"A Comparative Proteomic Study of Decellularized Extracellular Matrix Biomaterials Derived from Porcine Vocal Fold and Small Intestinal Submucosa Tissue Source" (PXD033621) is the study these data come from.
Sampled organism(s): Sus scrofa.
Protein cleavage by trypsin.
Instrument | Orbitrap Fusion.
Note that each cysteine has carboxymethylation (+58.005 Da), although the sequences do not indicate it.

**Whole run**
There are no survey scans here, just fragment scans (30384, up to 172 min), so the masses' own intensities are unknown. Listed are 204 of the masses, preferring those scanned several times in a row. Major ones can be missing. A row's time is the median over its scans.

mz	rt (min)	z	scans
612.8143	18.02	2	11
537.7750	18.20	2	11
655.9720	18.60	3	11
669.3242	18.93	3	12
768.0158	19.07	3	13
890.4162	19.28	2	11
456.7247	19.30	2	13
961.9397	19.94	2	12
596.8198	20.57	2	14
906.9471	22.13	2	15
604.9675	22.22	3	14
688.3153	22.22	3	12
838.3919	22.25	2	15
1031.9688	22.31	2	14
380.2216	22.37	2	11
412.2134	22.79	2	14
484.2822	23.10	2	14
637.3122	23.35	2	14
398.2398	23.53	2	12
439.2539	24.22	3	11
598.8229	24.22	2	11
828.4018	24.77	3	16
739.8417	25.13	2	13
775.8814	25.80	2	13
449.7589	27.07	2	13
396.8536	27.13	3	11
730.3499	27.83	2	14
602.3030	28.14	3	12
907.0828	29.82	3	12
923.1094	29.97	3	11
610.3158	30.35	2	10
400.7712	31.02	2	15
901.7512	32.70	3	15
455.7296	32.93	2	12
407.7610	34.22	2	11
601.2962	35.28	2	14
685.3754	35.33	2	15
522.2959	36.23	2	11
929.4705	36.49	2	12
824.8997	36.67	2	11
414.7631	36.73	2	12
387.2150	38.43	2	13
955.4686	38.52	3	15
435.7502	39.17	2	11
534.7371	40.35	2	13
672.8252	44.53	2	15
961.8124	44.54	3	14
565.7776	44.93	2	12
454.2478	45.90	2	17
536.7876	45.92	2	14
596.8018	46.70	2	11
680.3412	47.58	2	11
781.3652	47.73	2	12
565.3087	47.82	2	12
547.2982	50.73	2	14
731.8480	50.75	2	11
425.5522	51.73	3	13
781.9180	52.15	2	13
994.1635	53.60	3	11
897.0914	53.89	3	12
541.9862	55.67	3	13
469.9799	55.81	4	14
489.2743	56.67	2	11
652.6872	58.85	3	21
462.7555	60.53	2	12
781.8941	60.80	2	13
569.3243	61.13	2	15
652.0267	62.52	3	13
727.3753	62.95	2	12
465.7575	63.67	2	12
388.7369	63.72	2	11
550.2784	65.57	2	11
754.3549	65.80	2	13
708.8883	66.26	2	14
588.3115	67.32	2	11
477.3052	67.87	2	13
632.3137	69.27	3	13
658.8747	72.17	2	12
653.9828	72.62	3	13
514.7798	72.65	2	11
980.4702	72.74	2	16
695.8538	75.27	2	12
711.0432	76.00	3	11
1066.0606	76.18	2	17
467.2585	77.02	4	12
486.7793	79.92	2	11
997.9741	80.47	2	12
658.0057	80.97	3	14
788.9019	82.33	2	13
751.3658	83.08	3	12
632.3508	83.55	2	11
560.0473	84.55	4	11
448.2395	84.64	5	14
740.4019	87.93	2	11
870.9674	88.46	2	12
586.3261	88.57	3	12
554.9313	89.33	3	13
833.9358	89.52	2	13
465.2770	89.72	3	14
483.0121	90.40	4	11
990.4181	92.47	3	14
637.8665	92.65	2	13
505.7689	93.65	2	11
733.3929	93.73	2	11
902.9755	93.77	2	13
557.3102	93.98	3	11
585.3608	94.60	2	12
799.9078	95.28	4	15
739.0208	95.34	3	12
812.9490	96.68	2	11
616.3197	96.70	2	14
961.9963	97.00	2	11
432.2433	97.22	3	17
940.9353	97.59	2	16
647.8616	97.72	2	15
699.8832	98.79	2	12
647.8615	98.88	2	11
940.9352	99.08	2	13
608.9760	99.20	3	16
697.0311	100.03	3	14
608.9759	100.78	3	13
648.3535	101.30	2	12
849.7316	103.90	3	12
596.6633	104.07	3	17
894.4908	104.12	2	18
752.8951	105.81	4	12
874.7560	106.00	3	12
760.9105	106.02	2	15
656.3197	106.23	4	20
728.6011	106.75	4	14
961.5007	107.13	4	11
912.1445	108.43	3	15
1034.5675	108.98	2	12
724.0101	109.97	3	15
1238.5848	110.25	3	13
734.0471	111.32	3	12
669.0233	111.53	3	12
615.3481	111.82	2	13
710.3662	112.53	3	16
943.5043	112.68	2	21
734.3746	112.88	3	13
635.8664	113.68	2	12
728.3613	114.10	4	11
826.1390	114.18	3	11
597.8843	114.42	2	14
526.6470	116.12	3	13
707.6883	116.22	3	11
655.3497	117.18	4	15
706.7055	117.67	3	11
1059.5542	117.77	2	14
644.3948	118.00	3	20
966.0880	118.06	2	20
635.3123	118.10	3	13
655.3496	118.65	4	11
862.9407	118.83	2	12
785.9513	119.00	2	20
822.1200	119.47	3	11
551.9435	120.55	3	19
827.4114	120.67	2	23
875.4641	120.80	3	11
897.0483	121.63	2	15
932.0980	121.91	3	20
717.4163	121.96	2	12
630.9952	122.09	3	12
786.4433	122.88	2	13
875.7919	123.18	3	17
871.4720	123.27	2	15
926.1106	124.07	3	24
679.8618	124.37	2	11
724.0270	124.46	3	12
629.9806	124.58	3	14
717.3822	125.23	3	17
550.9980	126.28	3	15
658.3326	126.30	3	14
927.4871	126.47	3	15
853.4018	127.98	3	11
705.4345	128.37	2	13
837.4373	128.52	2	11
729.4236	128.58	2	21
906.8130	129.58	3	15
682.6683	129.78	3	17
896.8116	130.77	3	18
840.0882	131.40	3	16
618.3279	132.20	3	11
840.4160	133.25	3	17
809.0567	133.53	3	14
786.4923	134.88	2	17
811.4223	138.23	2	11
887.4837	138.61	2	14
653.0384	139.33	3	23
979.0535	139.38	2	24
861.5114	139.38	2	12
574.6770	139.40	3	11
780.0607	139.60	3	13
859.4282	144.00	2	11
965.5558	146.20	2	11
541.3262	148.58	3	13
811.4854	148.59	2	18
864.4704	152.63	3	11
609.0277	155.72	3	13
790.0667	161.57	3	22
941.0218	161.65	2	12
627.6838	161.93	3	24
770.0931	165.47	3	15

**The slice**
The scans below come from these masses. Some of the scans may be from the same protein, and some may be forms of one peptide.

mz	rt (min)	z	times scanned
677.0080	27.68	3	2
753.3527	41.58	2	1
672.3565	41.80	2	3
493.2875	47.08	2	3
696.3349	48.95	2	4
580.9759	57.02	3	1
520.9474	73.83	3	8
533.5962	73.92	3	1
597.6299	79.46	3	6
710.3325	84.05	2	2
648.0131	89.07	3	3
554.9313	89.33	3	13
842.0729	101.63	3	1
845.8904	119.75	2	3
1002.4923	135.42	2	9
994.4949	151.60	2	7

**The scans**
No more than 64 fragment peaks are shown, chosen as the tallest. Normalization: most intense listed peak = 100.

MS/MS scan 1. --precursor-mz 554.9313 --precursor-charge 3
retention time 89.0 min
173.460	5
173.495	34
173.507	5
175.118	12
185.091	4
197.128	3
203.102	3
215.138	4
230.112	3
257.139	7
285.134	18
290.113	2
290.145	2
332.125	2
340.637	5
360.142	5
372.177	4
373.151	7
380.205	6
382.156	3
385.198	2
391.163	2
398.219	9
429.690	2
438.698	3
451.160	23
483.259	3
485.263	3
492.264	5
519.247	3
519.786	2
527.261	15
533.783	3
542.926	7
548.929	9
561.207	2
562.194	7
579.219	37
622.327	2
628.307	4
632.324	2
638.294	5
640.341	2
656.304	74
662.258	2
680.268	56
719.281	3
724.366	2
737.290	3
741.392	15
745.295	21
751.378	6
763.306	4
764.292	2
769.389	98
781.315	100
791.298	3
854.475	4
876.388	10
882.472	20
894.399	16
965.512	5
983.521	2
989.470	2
Peptide call: HFLEELLTTQCDR
Certainty: 0.99
Protein: HUMMLC2B (HUMMLC2B, A1XQT5)
Marked peaks: 175.118 -> y1, 290.145 -> y2, 451.160 -> y3, 579.219 -> y4, 290.113 -> y4++, 680.268 -> y5, 340.637 -> y5++, 781.315 -> y6, 391.163 -> y6++, 894.399 -> y7, 285.134 -> b2, 398.219 -> b3, 527.261 -> b4, 656.304 -> b5, 769.389 -> b6, 385.198 -> b6++, 882.472 -> b7, 983.521 -> b8, 492.264 -> b8++, 561.207 -> y4-H2O, 562.194 -> y4-NH3, 662.258 -> y5-H2O, 332.125 -> y5-NH3++, 763.306 -> y6-H2O, 764.292 -> y6-NH3, 382.156 -> y6-H2O++, 876.388 -> y7-H2O, 438.698 -> y7-H2O++, 989.470 -> y8-H2O, 380.205 -> b3-H2O, 638.294 -> b5-H2O, 751.378 -> b6-H2O, 965.512 -> b8-H2O, 483.259 -> b8-H2O++, 533.783 -> b9-H2O++, 257.139 -> a2, 628.307 -> a5, 741.392 -> a6, 854.475 -> a7, 548.929 -> precursor-H2O+++, 185.091 -> int(TT-H2O), 197.128 -> int(LT-H2O), 203.102 -> int(TT), 215.138 -> int(LT), 230.112 -> int(TQ), 372.177 -> int(LEE), 485.263 -> int(LEEL), 519.247 -> int(FLEE)

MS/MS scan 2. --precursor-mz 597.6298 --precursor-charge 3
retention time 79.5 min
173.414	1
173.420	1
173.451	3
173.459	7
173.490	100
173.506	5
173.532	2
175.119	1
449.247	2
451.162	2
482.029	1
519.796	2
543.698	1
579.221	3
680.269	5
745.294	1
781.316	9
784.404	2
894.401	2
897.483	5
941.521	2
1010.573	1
Relative to scan 1, the neutral mass is about 128.10 Da heavier. Shared peaks include that scan's y1, y3, y4, y5, y6 and y7. Shifted by that mass, divided by the ion's charge: scan 1's b5 to 784.404 (b6 here), b6 to 897.483 (b7 here), b6++ to 449.247 (b7++ here), b7 to 1010.573 (b8 here).
Peptide call: KHFLEELLTTQCDR
Certainty: 0.99
Protein: HUMMLC2B (HUMMLC2B, A1XQT5)
Marked peaks: 175.119 -> y1, 451.162 -> y3, 579.221 -> y4, 680.269 -> y5, 781.316 -> y6, 894.401 -> y7, 784.404 -> b6, 897.483 -> b7, 449.247 -> b7++, 1010.573 -> b8

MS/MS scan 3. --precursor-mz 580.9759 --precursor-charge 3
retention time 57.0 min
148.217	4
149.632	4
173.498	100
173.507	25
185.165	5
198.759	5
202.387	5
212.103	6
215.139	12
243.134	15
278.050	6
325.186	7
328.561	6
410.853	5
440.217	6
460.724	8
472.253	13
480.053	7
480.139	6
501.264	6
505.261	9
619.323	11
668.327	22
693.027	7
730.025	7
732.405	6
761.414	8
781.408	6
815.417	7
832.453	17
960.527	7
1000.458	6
Peptide call: LEVDPNIQAVR(cit)TQEK
Certainty: 0.40
Protein: Keratin, type II cytoskeletal 8 (A0A480KAI2) (or a close relative), if the peptide is right
Marked peaks: 505.261 -> y4, 761.414 -> y6, 832.453 -> y7, 243.134 -> b2, 668.327 -> b6, 781.408 -> b7, 815.417 -> y7-NH3, 472.253 -> y8-NH3++, 215.139 -> a2, 325.186 -> int(PNI), 440.217 -> int(DPNI)

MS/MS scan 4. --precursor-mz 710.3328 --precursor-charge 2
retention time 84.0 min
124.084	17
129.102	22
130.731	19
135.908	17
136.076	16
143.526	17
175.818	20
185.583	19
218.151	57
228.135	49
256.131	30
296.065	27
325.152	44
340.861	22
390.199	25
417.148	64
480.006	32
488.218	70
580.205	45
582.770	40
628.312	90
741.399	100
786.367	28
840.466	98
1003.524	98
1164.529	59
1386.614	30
Peptide call: (fo)-NICYVITHGDAK
Certainty: 0.85
Protein: HUMMLC2B (HUMMLC2B, A1XQT5)
Marked peaks: 218.151 -> y2, 390.199 -> y4, 628.312 -> y6, 741.399 -> y7, 840.466 -> y8, 1003.524 -> y9, 1164.529 -> y10, 582.770 -> y10++, 256.131 -> b2, 417.148 -> b3, 580.205 -> b4, 129.102 -> y1-H2O, 228.135 -> a2, 136.076 -> imm(Y)

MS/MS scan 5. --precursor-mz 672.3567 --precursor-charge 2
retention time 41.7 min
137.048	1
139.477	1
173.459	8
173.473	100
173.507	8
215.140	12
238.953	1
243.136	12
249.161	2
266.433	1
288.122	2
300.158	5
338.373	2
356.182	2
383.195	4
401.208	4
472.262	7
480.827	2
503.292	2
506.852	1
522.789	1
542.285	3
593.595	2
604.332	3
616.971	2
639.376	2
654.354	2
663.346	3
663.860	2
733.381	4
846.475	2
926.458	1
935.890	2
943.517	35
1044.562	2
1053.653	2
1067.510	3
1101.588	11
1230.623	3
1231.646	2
Peptide call: IEGTPLETVQEK
Certainty: 0.99
Protein: NADH dehydrogenase [ubiquinone] 1 beta subcomplex subunit 3 (NDUFB3, A0A8D0INK7)
Marked peaks: 503.292 -> y4, 604.332 -> y5, 733.381 -> y6, 846.475 -> y7, 943.517 -> y8, 472.262 -> y8++, 1044.562 -> y9, 522.789 -> y9++, 1101.588 -> y10, 1230.623 -> y11, 243.136 -> b2, 300.158 -> b3, 401.208 -> b4, 542.285 -> y10-H2O++, 383.195 -> b4-H2O, 215.140 -> a2, 663.346 -> precursor-H2O++, 663.860 -> precursor-NH3++, 288.122 -> int(EGT)

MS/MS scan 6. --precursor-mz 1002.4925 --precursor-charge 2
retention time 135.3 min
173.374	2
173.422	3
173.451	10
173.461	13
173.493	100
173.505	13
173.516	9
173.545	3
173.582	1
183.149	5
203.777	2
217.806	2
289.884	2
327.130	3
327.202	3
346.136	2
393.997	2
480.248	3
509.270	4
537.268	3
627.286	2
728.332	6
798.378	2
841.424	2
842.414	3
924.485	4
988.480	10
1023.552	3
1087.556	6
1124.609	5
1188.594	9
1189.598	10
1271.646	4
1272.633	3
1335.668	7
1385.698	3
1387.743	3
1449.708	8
Peptide call: EASGPINFTVFLTM(ox)FGEK
Certainty: 0.99
Protein: HUMMLC2B (HUMMLC2B, A1XQT5)
Marked peaks: 480.248 -> y4, 627.286 -> y5, 728.332 -> y6, 841.424 -> y7, 988.480 -> y8, 1087.556 -> y9, 1188.594 -> y10, 1335.668 -> y11, 1449.708 -> y12, 924.485 -> y8-CH4SO, 1023.552 -> y9-CH4SO, 1124.609 -> y10-CH4SO, 327.130 -> b4-H2O, 537.268 -> b6-H2O, 798.378 -> b8-H2O, 1189.598 -> y10 M+1

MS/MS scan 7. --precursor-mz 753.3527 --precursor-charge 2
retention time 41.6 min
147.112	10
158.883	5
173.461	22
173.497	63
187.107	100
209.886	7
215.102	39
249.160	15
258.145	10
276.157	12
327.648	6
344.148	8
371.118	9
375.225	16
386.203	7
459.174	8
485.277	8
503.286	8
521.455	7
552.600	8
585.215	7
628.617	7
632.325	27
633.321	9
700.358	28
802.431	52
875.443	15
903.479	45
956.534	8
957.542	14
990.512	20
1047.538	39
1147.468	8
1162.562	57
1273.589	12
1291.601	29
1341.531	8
Peptide call: DVEDGSTGLEQVEK
Certainty: 0.99
Protein: Serpin B5 (SERPINB5, F1SMW3)
Marked peaks: 147.112 -> y1, 276.157 -> y2, 375.225 -> y3, 503.286 -> y4, 632.325 -> y5, 802.431 -> y7, 903.479 -> y8, 990.512 -> y9, 1047.538 -> y10, 1162.562 -> y11, 1291.601 -> y12, 215.102 -> b2, 344.148 -> b3, 459.174 -> b4, 258.145 -> y2-H2O, 485.277 -> y4-H2O, 1273.589 -> y12-H2O, 585.215 -> b6-H2O, 187.107 -> a2

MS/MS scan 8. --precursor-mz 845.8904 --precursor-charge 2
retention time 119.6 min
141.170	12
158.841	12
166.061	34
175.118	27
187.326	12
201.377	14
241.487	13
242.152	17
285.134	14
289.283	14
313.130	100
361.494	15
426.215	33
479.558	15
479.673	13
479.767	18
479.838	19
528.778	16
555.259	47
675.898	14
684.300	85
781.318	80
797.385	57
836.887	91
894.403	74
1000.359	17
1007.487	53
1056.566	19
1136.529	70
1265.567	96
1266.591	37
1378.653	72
Against scan 1, this peptide measures about 27.99 Da heavier. Recurring here: scan 1's y1, y6 and y7. Moved by the same mass: scan 1's b2 to 313.130, b3 to 426.215, b4 to 555.259, b5 to 684.300, b6 to 797.385.
Peptide call: (fo)-HFLEELLTTQCDR
Certainty: 0.90
Protein: HUMMLC2B (HUMMLC2B, A1XQT5)
Marked peaks: 175.118 -> y1, 781.318 -> y6, 894.403 -> y7, 1007.487 -> y8, 1136.529 -> y9, 1265.567 -> y10, 1378.653 -> y11, 166.061 -> b1, 313.130 -> b2, 426.215 -> b3, 555.259 -> b4, 684.300 -> b5, 797.385 -> b6, 285.134 -> a2, 836.887 -> precursor-H2O++

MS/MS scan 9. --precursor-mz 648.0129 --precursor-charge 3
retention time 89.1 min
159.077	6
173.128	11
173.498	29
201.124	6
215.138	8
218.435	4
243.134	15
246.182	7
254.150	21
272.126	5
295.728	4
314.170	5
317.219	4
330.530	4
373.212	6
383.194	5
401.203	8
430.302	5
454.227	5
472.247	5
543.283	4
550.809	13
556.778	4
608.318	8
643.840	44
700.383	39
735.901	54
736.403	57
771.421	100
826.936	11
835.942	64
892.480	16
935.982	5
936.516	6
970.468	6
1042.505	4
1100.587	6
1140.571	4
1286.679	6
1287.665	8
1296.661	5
Peptide call: ASLEAAIADAEQRGELAVK
Certainty: 0.99
Protein: Keratin, type II cytoskeletal 8 (A0A480KAI2) (or a close relative)
Marked peaks: 246.182 -> y2, 317.219 -> y3, 430.302 -> y4, 550.809 -> y10++, 608.318 -> y11++, 1286.679 -> y12, 643.840 -> y12++, 700.383 -> y13++, 735.901 -> y14++, 771.421 -> y15++, 835.942 -> y16++, 892.480 -> y17++, 159.077 -> b2, 401.203 -> b4, 472.247 -> b5, 543.283 -> b6, 1042.505 -> b11, 826.936 -> y16-H2O++, 254.150 -> b3-H2O, 383.194 -> b4-H2O, 454.227 -> b5-H2O, 373.212 -> a4, 173.128 -> int(SL-CO), 201.124 -> int(SL), 215.138 -> int(LE-CO), 243.134 -> int(LE), 272.126 -> int(EAA), 314.170 -> int(LEA), 736.403 -> y14++ M+1

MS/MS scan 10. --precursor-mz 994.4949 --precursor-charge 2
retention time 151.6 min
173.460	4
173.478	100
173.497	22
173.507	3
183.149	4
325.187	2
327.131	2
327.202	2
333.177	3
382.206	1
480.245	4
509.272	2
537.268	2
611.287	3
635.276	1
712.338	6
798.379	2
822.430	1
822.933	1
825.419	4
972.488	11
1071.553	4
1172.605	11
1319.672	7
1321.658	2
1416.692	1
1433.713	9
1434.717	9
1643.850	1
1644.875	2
Against scan 6, this peptide measures about 16.00 Da lighter. Recurring here: that scan's y4. Shifted by that mass: that scan's y5 to 611.287, y6 to 712.338, y7 to 825.419, y8 to 972.488, y9 to 1071.553.
Peptide call: EASGPINFTVFLTMFGEK
Certainty: 0.99
Protein: HUMMLC2B (HUMMLC2B, A1XQT5)
Marked peaks: 333.177 -> y3, 480.245 -> y4, 611.287 -> y5, 712.338 -> y6, 825.419 -> y7, 972.488 -> y8, 1071.553 -> y9, 1172.605 -> y10, 1319.672 -> y11, 1433.713 -> y12, 1643.850 -> y14, 822.430 -> y14++, 1416.692 -> y12-NH3, 327.131 -> b4-H2O, 537.268 -> b6-H2O, 798.379 -> b8-H2O, 325.187 -> int(PIN), 822.933 -> y14++ M+1, 1434.717 -> y12 M+1

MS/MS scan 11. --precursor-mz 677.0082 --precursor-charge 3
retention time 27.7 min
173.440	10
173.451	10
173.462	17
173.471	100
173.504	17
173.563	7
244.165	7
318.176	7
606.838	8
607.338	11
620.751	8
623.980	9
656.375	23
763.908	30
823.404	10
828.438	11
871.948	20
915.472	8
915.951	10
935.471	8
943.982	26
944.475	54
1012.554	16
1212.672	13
Peptide call: AAGSSEWQTVNNKPIQGNK
Certainty: 0.99
Protein: Myomesin-3 (MYOM3, A0A4X1VWS4)
Marked peaks: 318.176 -> y3, 656.375 -> y6, 1012.554 -> y9, 1212.672 -> y11, 606.838 -> y11++, 763.908 -> y13++, 828.438 -> y14++, 871.948 -> y15++, 915.472 -> y16++, 943.982 -> y17++, 935.471 -> y17-NH3++, 607.338 -> y11++ M+1

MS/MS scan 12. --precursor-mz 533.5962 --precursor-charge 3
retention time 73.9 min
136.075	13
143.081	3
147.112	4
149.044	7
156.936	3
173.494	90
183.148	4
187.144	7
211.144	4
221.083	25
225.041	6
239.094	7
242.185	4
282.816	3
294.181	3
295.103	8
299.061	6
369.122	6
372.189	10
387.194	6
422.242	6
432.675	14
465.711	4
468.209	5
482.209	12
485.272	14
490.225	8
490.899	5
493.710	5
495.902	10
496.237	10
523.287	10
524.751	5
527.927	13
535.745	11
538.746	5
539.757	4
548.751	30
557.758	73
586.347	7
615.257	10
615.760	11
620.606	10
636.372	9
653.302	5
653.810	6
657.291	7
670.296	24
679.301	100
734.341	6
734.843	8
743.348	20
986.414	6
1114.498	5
Peptide call: LKGADPEDVITGAFK plus a calcium ion in place of two protons (+37.947 Da), site not determined
Certainty: 0.90
Protein: HUMMLC2B (HUMMLC2B, A1XQT5)
Marked peaks: 147.112 -> y1, 294.181 -> y2, 422.242 -> y4, 523.287 -> y5, 636.372 -> y6, 1114.498 -> y10, 557.758 -> y10++, 679.301 -> y13++, 743.348 -> y14++, 495.902 -> y14+++, 242.185 -> b2, 485.272 -> b5, 432.675 -> b8++, 482.209 -> b9++, 538.746 -> b10++, 653.302 -> b13++, 548.751 -> y10-H2O++, 670.296 -> y13-H2O++, 734.341 -> y14-H2O++, 734.843 -> y14-NH3++, 527.927 -> precursor-NH3+++, 372.189 -> int(KGAD), 496.237 -> y14+++ M+1, 653.810 -> b13++ M+1

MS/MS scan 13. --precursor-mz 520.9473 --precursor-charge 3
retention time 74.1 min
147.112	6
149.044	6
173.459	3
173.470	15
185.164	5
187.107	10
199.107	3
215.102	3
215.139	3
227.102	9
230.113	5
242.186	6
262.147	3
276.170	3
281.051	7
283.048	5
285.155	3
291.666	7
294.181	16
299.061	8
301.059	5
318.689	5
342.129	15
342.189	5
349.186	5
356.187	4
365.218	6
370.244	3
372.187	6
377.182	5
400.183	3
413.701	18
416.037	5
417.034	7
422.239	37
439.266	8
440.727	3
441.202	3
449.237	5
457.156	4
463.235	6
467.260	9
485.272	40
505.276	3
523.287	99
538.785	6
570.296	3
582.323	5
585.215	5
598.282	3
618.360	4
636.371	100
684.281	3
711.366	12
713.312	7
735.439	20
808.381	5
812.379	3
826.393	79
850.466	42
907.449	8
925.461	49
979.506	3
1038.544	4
Compared with scan 12, this peptide measures about 37.95 Da lighter. The peaks in common include that scan's b2, b5, y1, y2, y4, y5 and y6. Moved by the same mass, divided by the ion's charge: that scan's b8++ to 413.701, b9++ to 463.235, y10++ to 538.785.
Peptide call: LKGADPEDVITGAFK
Certainty: 0.99
Protein: HUMMLC2B (HUMMLC2B, A1XQT5)
Marked peaks: 147.112 -> y1, 294.181 -> y2, 365.218 -> y3, 422.239 -> y4, 523.287 -> y5, 262.147 -> y5++, 636.371 -> y6, 318.689 -> y6++, 735.439 -> y7, 850.466 -> y8, 979.506 -> y9, 538.785 -> y10++, 242.186 -> b2, 370.244 -> b4, 485.272 -> b5, 582.323 -> b6, 291.666 -> b6++, 711.366 -> b7, 356.187 -> b7++, 826.393 -> b8, 413.701 -> b8++, 925.461 -> b9, 463.235 -> b9++, 1038.544 -> b10, 570.296 -> b11++, 276.170 -> y2-H2O, 505.276 -> y5-H2O, 618.360 -> y6-H2O, 467.260 -> b5-H2O, 808.381 -> b8-H2O, 907.449 -> b9-H2O, 187.107 -> int(DV-CO), 199.107 -> int(PE-CO), 215.102 -> int(DV), 215.139 -> int(IT), 227.102 -> int(PE), 230.113 -> int(TGA), 342.129 -> int(DPE), 372.187 -> int(KGAD), 377.182 -> int(TGAF), 457.156 -> int(DPED)

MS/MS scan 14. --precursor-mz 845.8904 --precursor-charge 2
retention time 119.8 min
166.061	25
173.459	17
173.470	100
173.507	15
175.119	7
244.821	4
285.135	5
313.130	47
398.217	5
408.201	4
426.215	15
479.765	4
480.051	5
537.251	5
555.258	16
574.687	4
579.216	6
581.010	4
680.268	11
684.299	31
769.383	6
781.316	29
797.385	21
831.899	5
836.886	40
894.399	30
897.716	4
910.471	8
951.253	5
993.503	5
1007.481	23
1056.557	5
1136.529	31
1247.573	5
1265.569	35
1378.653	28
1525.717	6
Same precursor as scan 8 and at about the same time. Recurring here: that scan's b6, y1, y6, y7, y8, y9, y10 and y11.
Peptide call: (fo)-HFLEELLTTQCDR
Certainty: 0.90
Protein: HUMMLC2B (HUMMLC2B, A1XQT5)
Marked peaks: 175.119 -> y1, 579.216 -> y4, 680.268 -> y5, 781.316 -> y6, 894.399 -> y7, 1007.481 -> y8, 1136.529 -> y9, 1265.569 -> y10, 1378.653 -> y11, 1525.717 -> y12, 166.061 -> b1, 313.130 -> b2, 426.215 -> b3, 555.258 -> b4, 684.299 -> b5, 797.385 -> b6, 910.471 -> b7, 1247.573 -> y10-H2O, 408.201 -> b3-H2O, 537.251 -> b4-H2O, 993.503 -> b8-H2O, 285.135 -> a2, 398.217 -> a3, 769.383 -> a6, 836.886 -> precursor-H2O++

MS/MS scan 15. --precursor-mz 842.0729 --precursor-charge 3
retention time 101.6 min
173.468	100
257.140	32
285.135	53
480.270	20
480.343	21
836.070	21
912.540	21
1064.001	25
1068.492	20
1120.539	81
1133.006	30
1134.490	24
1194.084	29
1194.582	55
Peptide call: HFLEELLTTQCDRFSQEEIK
Certainty: 0.90
Protein: HUMMLC2B (HUMMLC2B, A1XQT5)
Marked peaks: 1064.001 -> y17++, 1120.539 -> y18++, 1194.084 -> y19++, 285.135 -> b2, 1068.492 -> b17++, 1133.006 -> b18++, 257.140 -> a2, 836.070 -> precursor-H2O+++, 1194.582 -> y19++ M+1

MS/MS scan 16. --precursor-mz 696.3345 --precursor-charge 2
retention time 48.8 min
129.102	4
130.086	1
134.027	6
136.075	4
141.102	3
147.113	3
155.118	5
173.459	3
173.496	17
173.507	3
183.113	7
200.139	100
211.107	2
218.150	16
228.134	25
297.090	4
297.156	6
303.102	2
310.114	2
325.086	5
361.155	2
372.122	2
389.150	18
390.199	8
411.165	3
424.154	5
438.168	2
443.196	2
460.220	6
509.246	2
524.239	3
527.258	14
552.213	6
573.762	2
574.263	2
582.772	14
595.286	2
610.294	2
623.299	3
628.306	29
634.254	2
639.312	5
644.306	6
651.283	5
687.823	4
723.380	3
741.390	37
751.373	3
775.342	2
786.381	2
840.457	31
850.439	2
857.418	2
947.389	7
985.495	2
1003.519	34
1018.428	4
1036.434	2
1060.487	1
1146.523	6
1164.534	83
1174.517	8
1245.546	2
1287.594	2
Relative to scan 4, the neutral mass is about 28.00 Da lighter. Recurring here: that scan's y2, y4, y6, y7, y8, y9, y10 and y10++. Shifted by that mass: that scan's b2 to 228.134, b3 to 389.150, b4 to 552.213.
Peptide call: NICYVITHGDAK
Certainty: 0.99
Protein: HUMMLC2B (HUMMLC2B, A1XQT5)
Marked peaks: 147.113 -> y1, 218.150 -> y2, 390.199 -> y4, 527.258 -> y5, 628.306 -> y6, 741.390 -> y7, 840.457 -> y8, 1003.519 -> y9, 1164.534 -> y10, 582.772 -> y10++, 639.312 -> y11++, 228.134 -> b2, 389.150 -> b3, 552.213 -> b4, 651.283 -> b5, 1174.517 -> b10, 1245.546 -> b11, 129.102 -> y1-H2O, 130.086 -> y1-NH3, 509.246 -> y5-H2O, 610.294 -> y6-H2O, 723.380 -> y7-H2O, 1146.523 -> y10-H2O, 573.762 -> y10-H2O++, 574.263 -> y10-NH3++, 211.107 -> b2-NH3, 372.122 -> b3-NH3, 634.254 -> b5-NH3, 200.139 -> a2, 361.155 -> a3, 687.823 -> precursor-NH3++, 297.090 -> int(CY-CO), 310.114 -> int(HGD), 325.086 -> int(CY), 411.165 -> int(THGD), 424.154 -> int(CYV), 438.168 -> int(ICY), 136.075 -> imm(Y)

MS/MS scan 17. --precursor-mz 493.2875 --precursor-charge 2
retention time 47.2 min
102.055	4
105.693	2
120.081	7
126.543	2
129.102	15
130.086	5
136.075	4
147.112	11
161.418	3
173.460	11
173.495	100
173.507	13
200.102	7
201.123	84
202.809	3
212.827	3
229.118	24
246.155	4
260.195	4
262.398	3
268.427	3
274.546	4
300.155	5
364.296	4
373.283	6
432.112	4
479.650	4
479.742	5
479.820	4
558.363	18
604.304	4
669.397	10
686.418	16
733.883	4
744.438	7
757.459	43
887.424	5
Peptide call: DLAQGQLLK
Certainty: 0.99
Protein: Glycerol-3-phosphate dehydrogenase [NAD(+)] (A0A8D1GPN9)
Marked peaks: 147.112 -> y1, 260.195 -> y2, 373.283 -> y3, 558.363 -> y5, 686.418 -> y6, 757.459 -> y7, 229.118 -> b2, 300.155 -> b3, 129.102 -> y1-H2O, 130.086 -> y1-NH3, 669.397 -> y6-NH3, 201.123 -> a2, 200.102 -> int(AQ)

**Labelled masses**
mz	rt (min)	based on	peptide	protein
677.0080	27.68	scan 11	AAGSSEWQTVNNKPIQGNK	MYOM3
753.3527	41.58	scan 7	DVEDGSTGLEQVEK	SERPINB5
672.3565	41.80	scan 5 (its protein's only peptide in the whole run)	IEGTPLETVQEK	NDUFB3 (rests on one peptide)
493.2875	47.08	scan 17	DLAQGQLLK	Glycerol-3-phosphate dehydrogenase [NAD(+)] (A0A8D1GPN9)
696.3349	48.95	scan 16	NICYVITHGDAK	HUMMLC2B
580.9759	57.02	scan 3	LEVDPNIQAVR(cit)TQEK (only a guess)	Keratin, type II cytoskeletal 8 (A0A480KAI2) (or a close relative), if the peptide is right
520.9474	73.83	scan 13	LKGADPEDVITGAFK	HUMMLC2B
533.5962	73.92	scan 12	LKGADPEDVITGAFK, carrying a calcium ion in place of two protons (+37.947 Da) at an undetermined site	HUMMLC2B
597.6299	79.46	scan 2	KHFLEELLTTQCDR	HUMMLC2B
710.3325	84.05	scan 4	(fo)-NICYVITHGDAK	HUMMLC2B
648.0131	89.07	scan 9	ASLEAAIADAEQRGELAVK	Keratin, type II cytoskeletal 8 (A0A480KAI2) (or a close relative)
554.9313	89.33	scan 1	HFLEELLTTQCDR	HUMMLC2B
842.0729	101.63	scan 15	HFLEELLTTQCDRFSQEEIK	HUMMLC2B
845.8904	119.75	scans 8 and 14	(fo)-HFLEELLTTQCDR	HUMMLC2B
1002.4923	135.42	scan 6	EASGPINFTVFLTM(ox)FGEK	HUMMLC2B
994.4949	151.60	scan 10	EASGPINFTVFLTMFGEK	HUMMLC2B

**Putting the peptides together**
- Scans 1, 2, 4, 6, 8, 10, 12, 13, 14, 15 and 16: 6 peptides of HUMMLC2B (HUMMLC2B, A1XQT5). These scans cover residues 73-105, 117-137 and 155-166 of its 169 residues.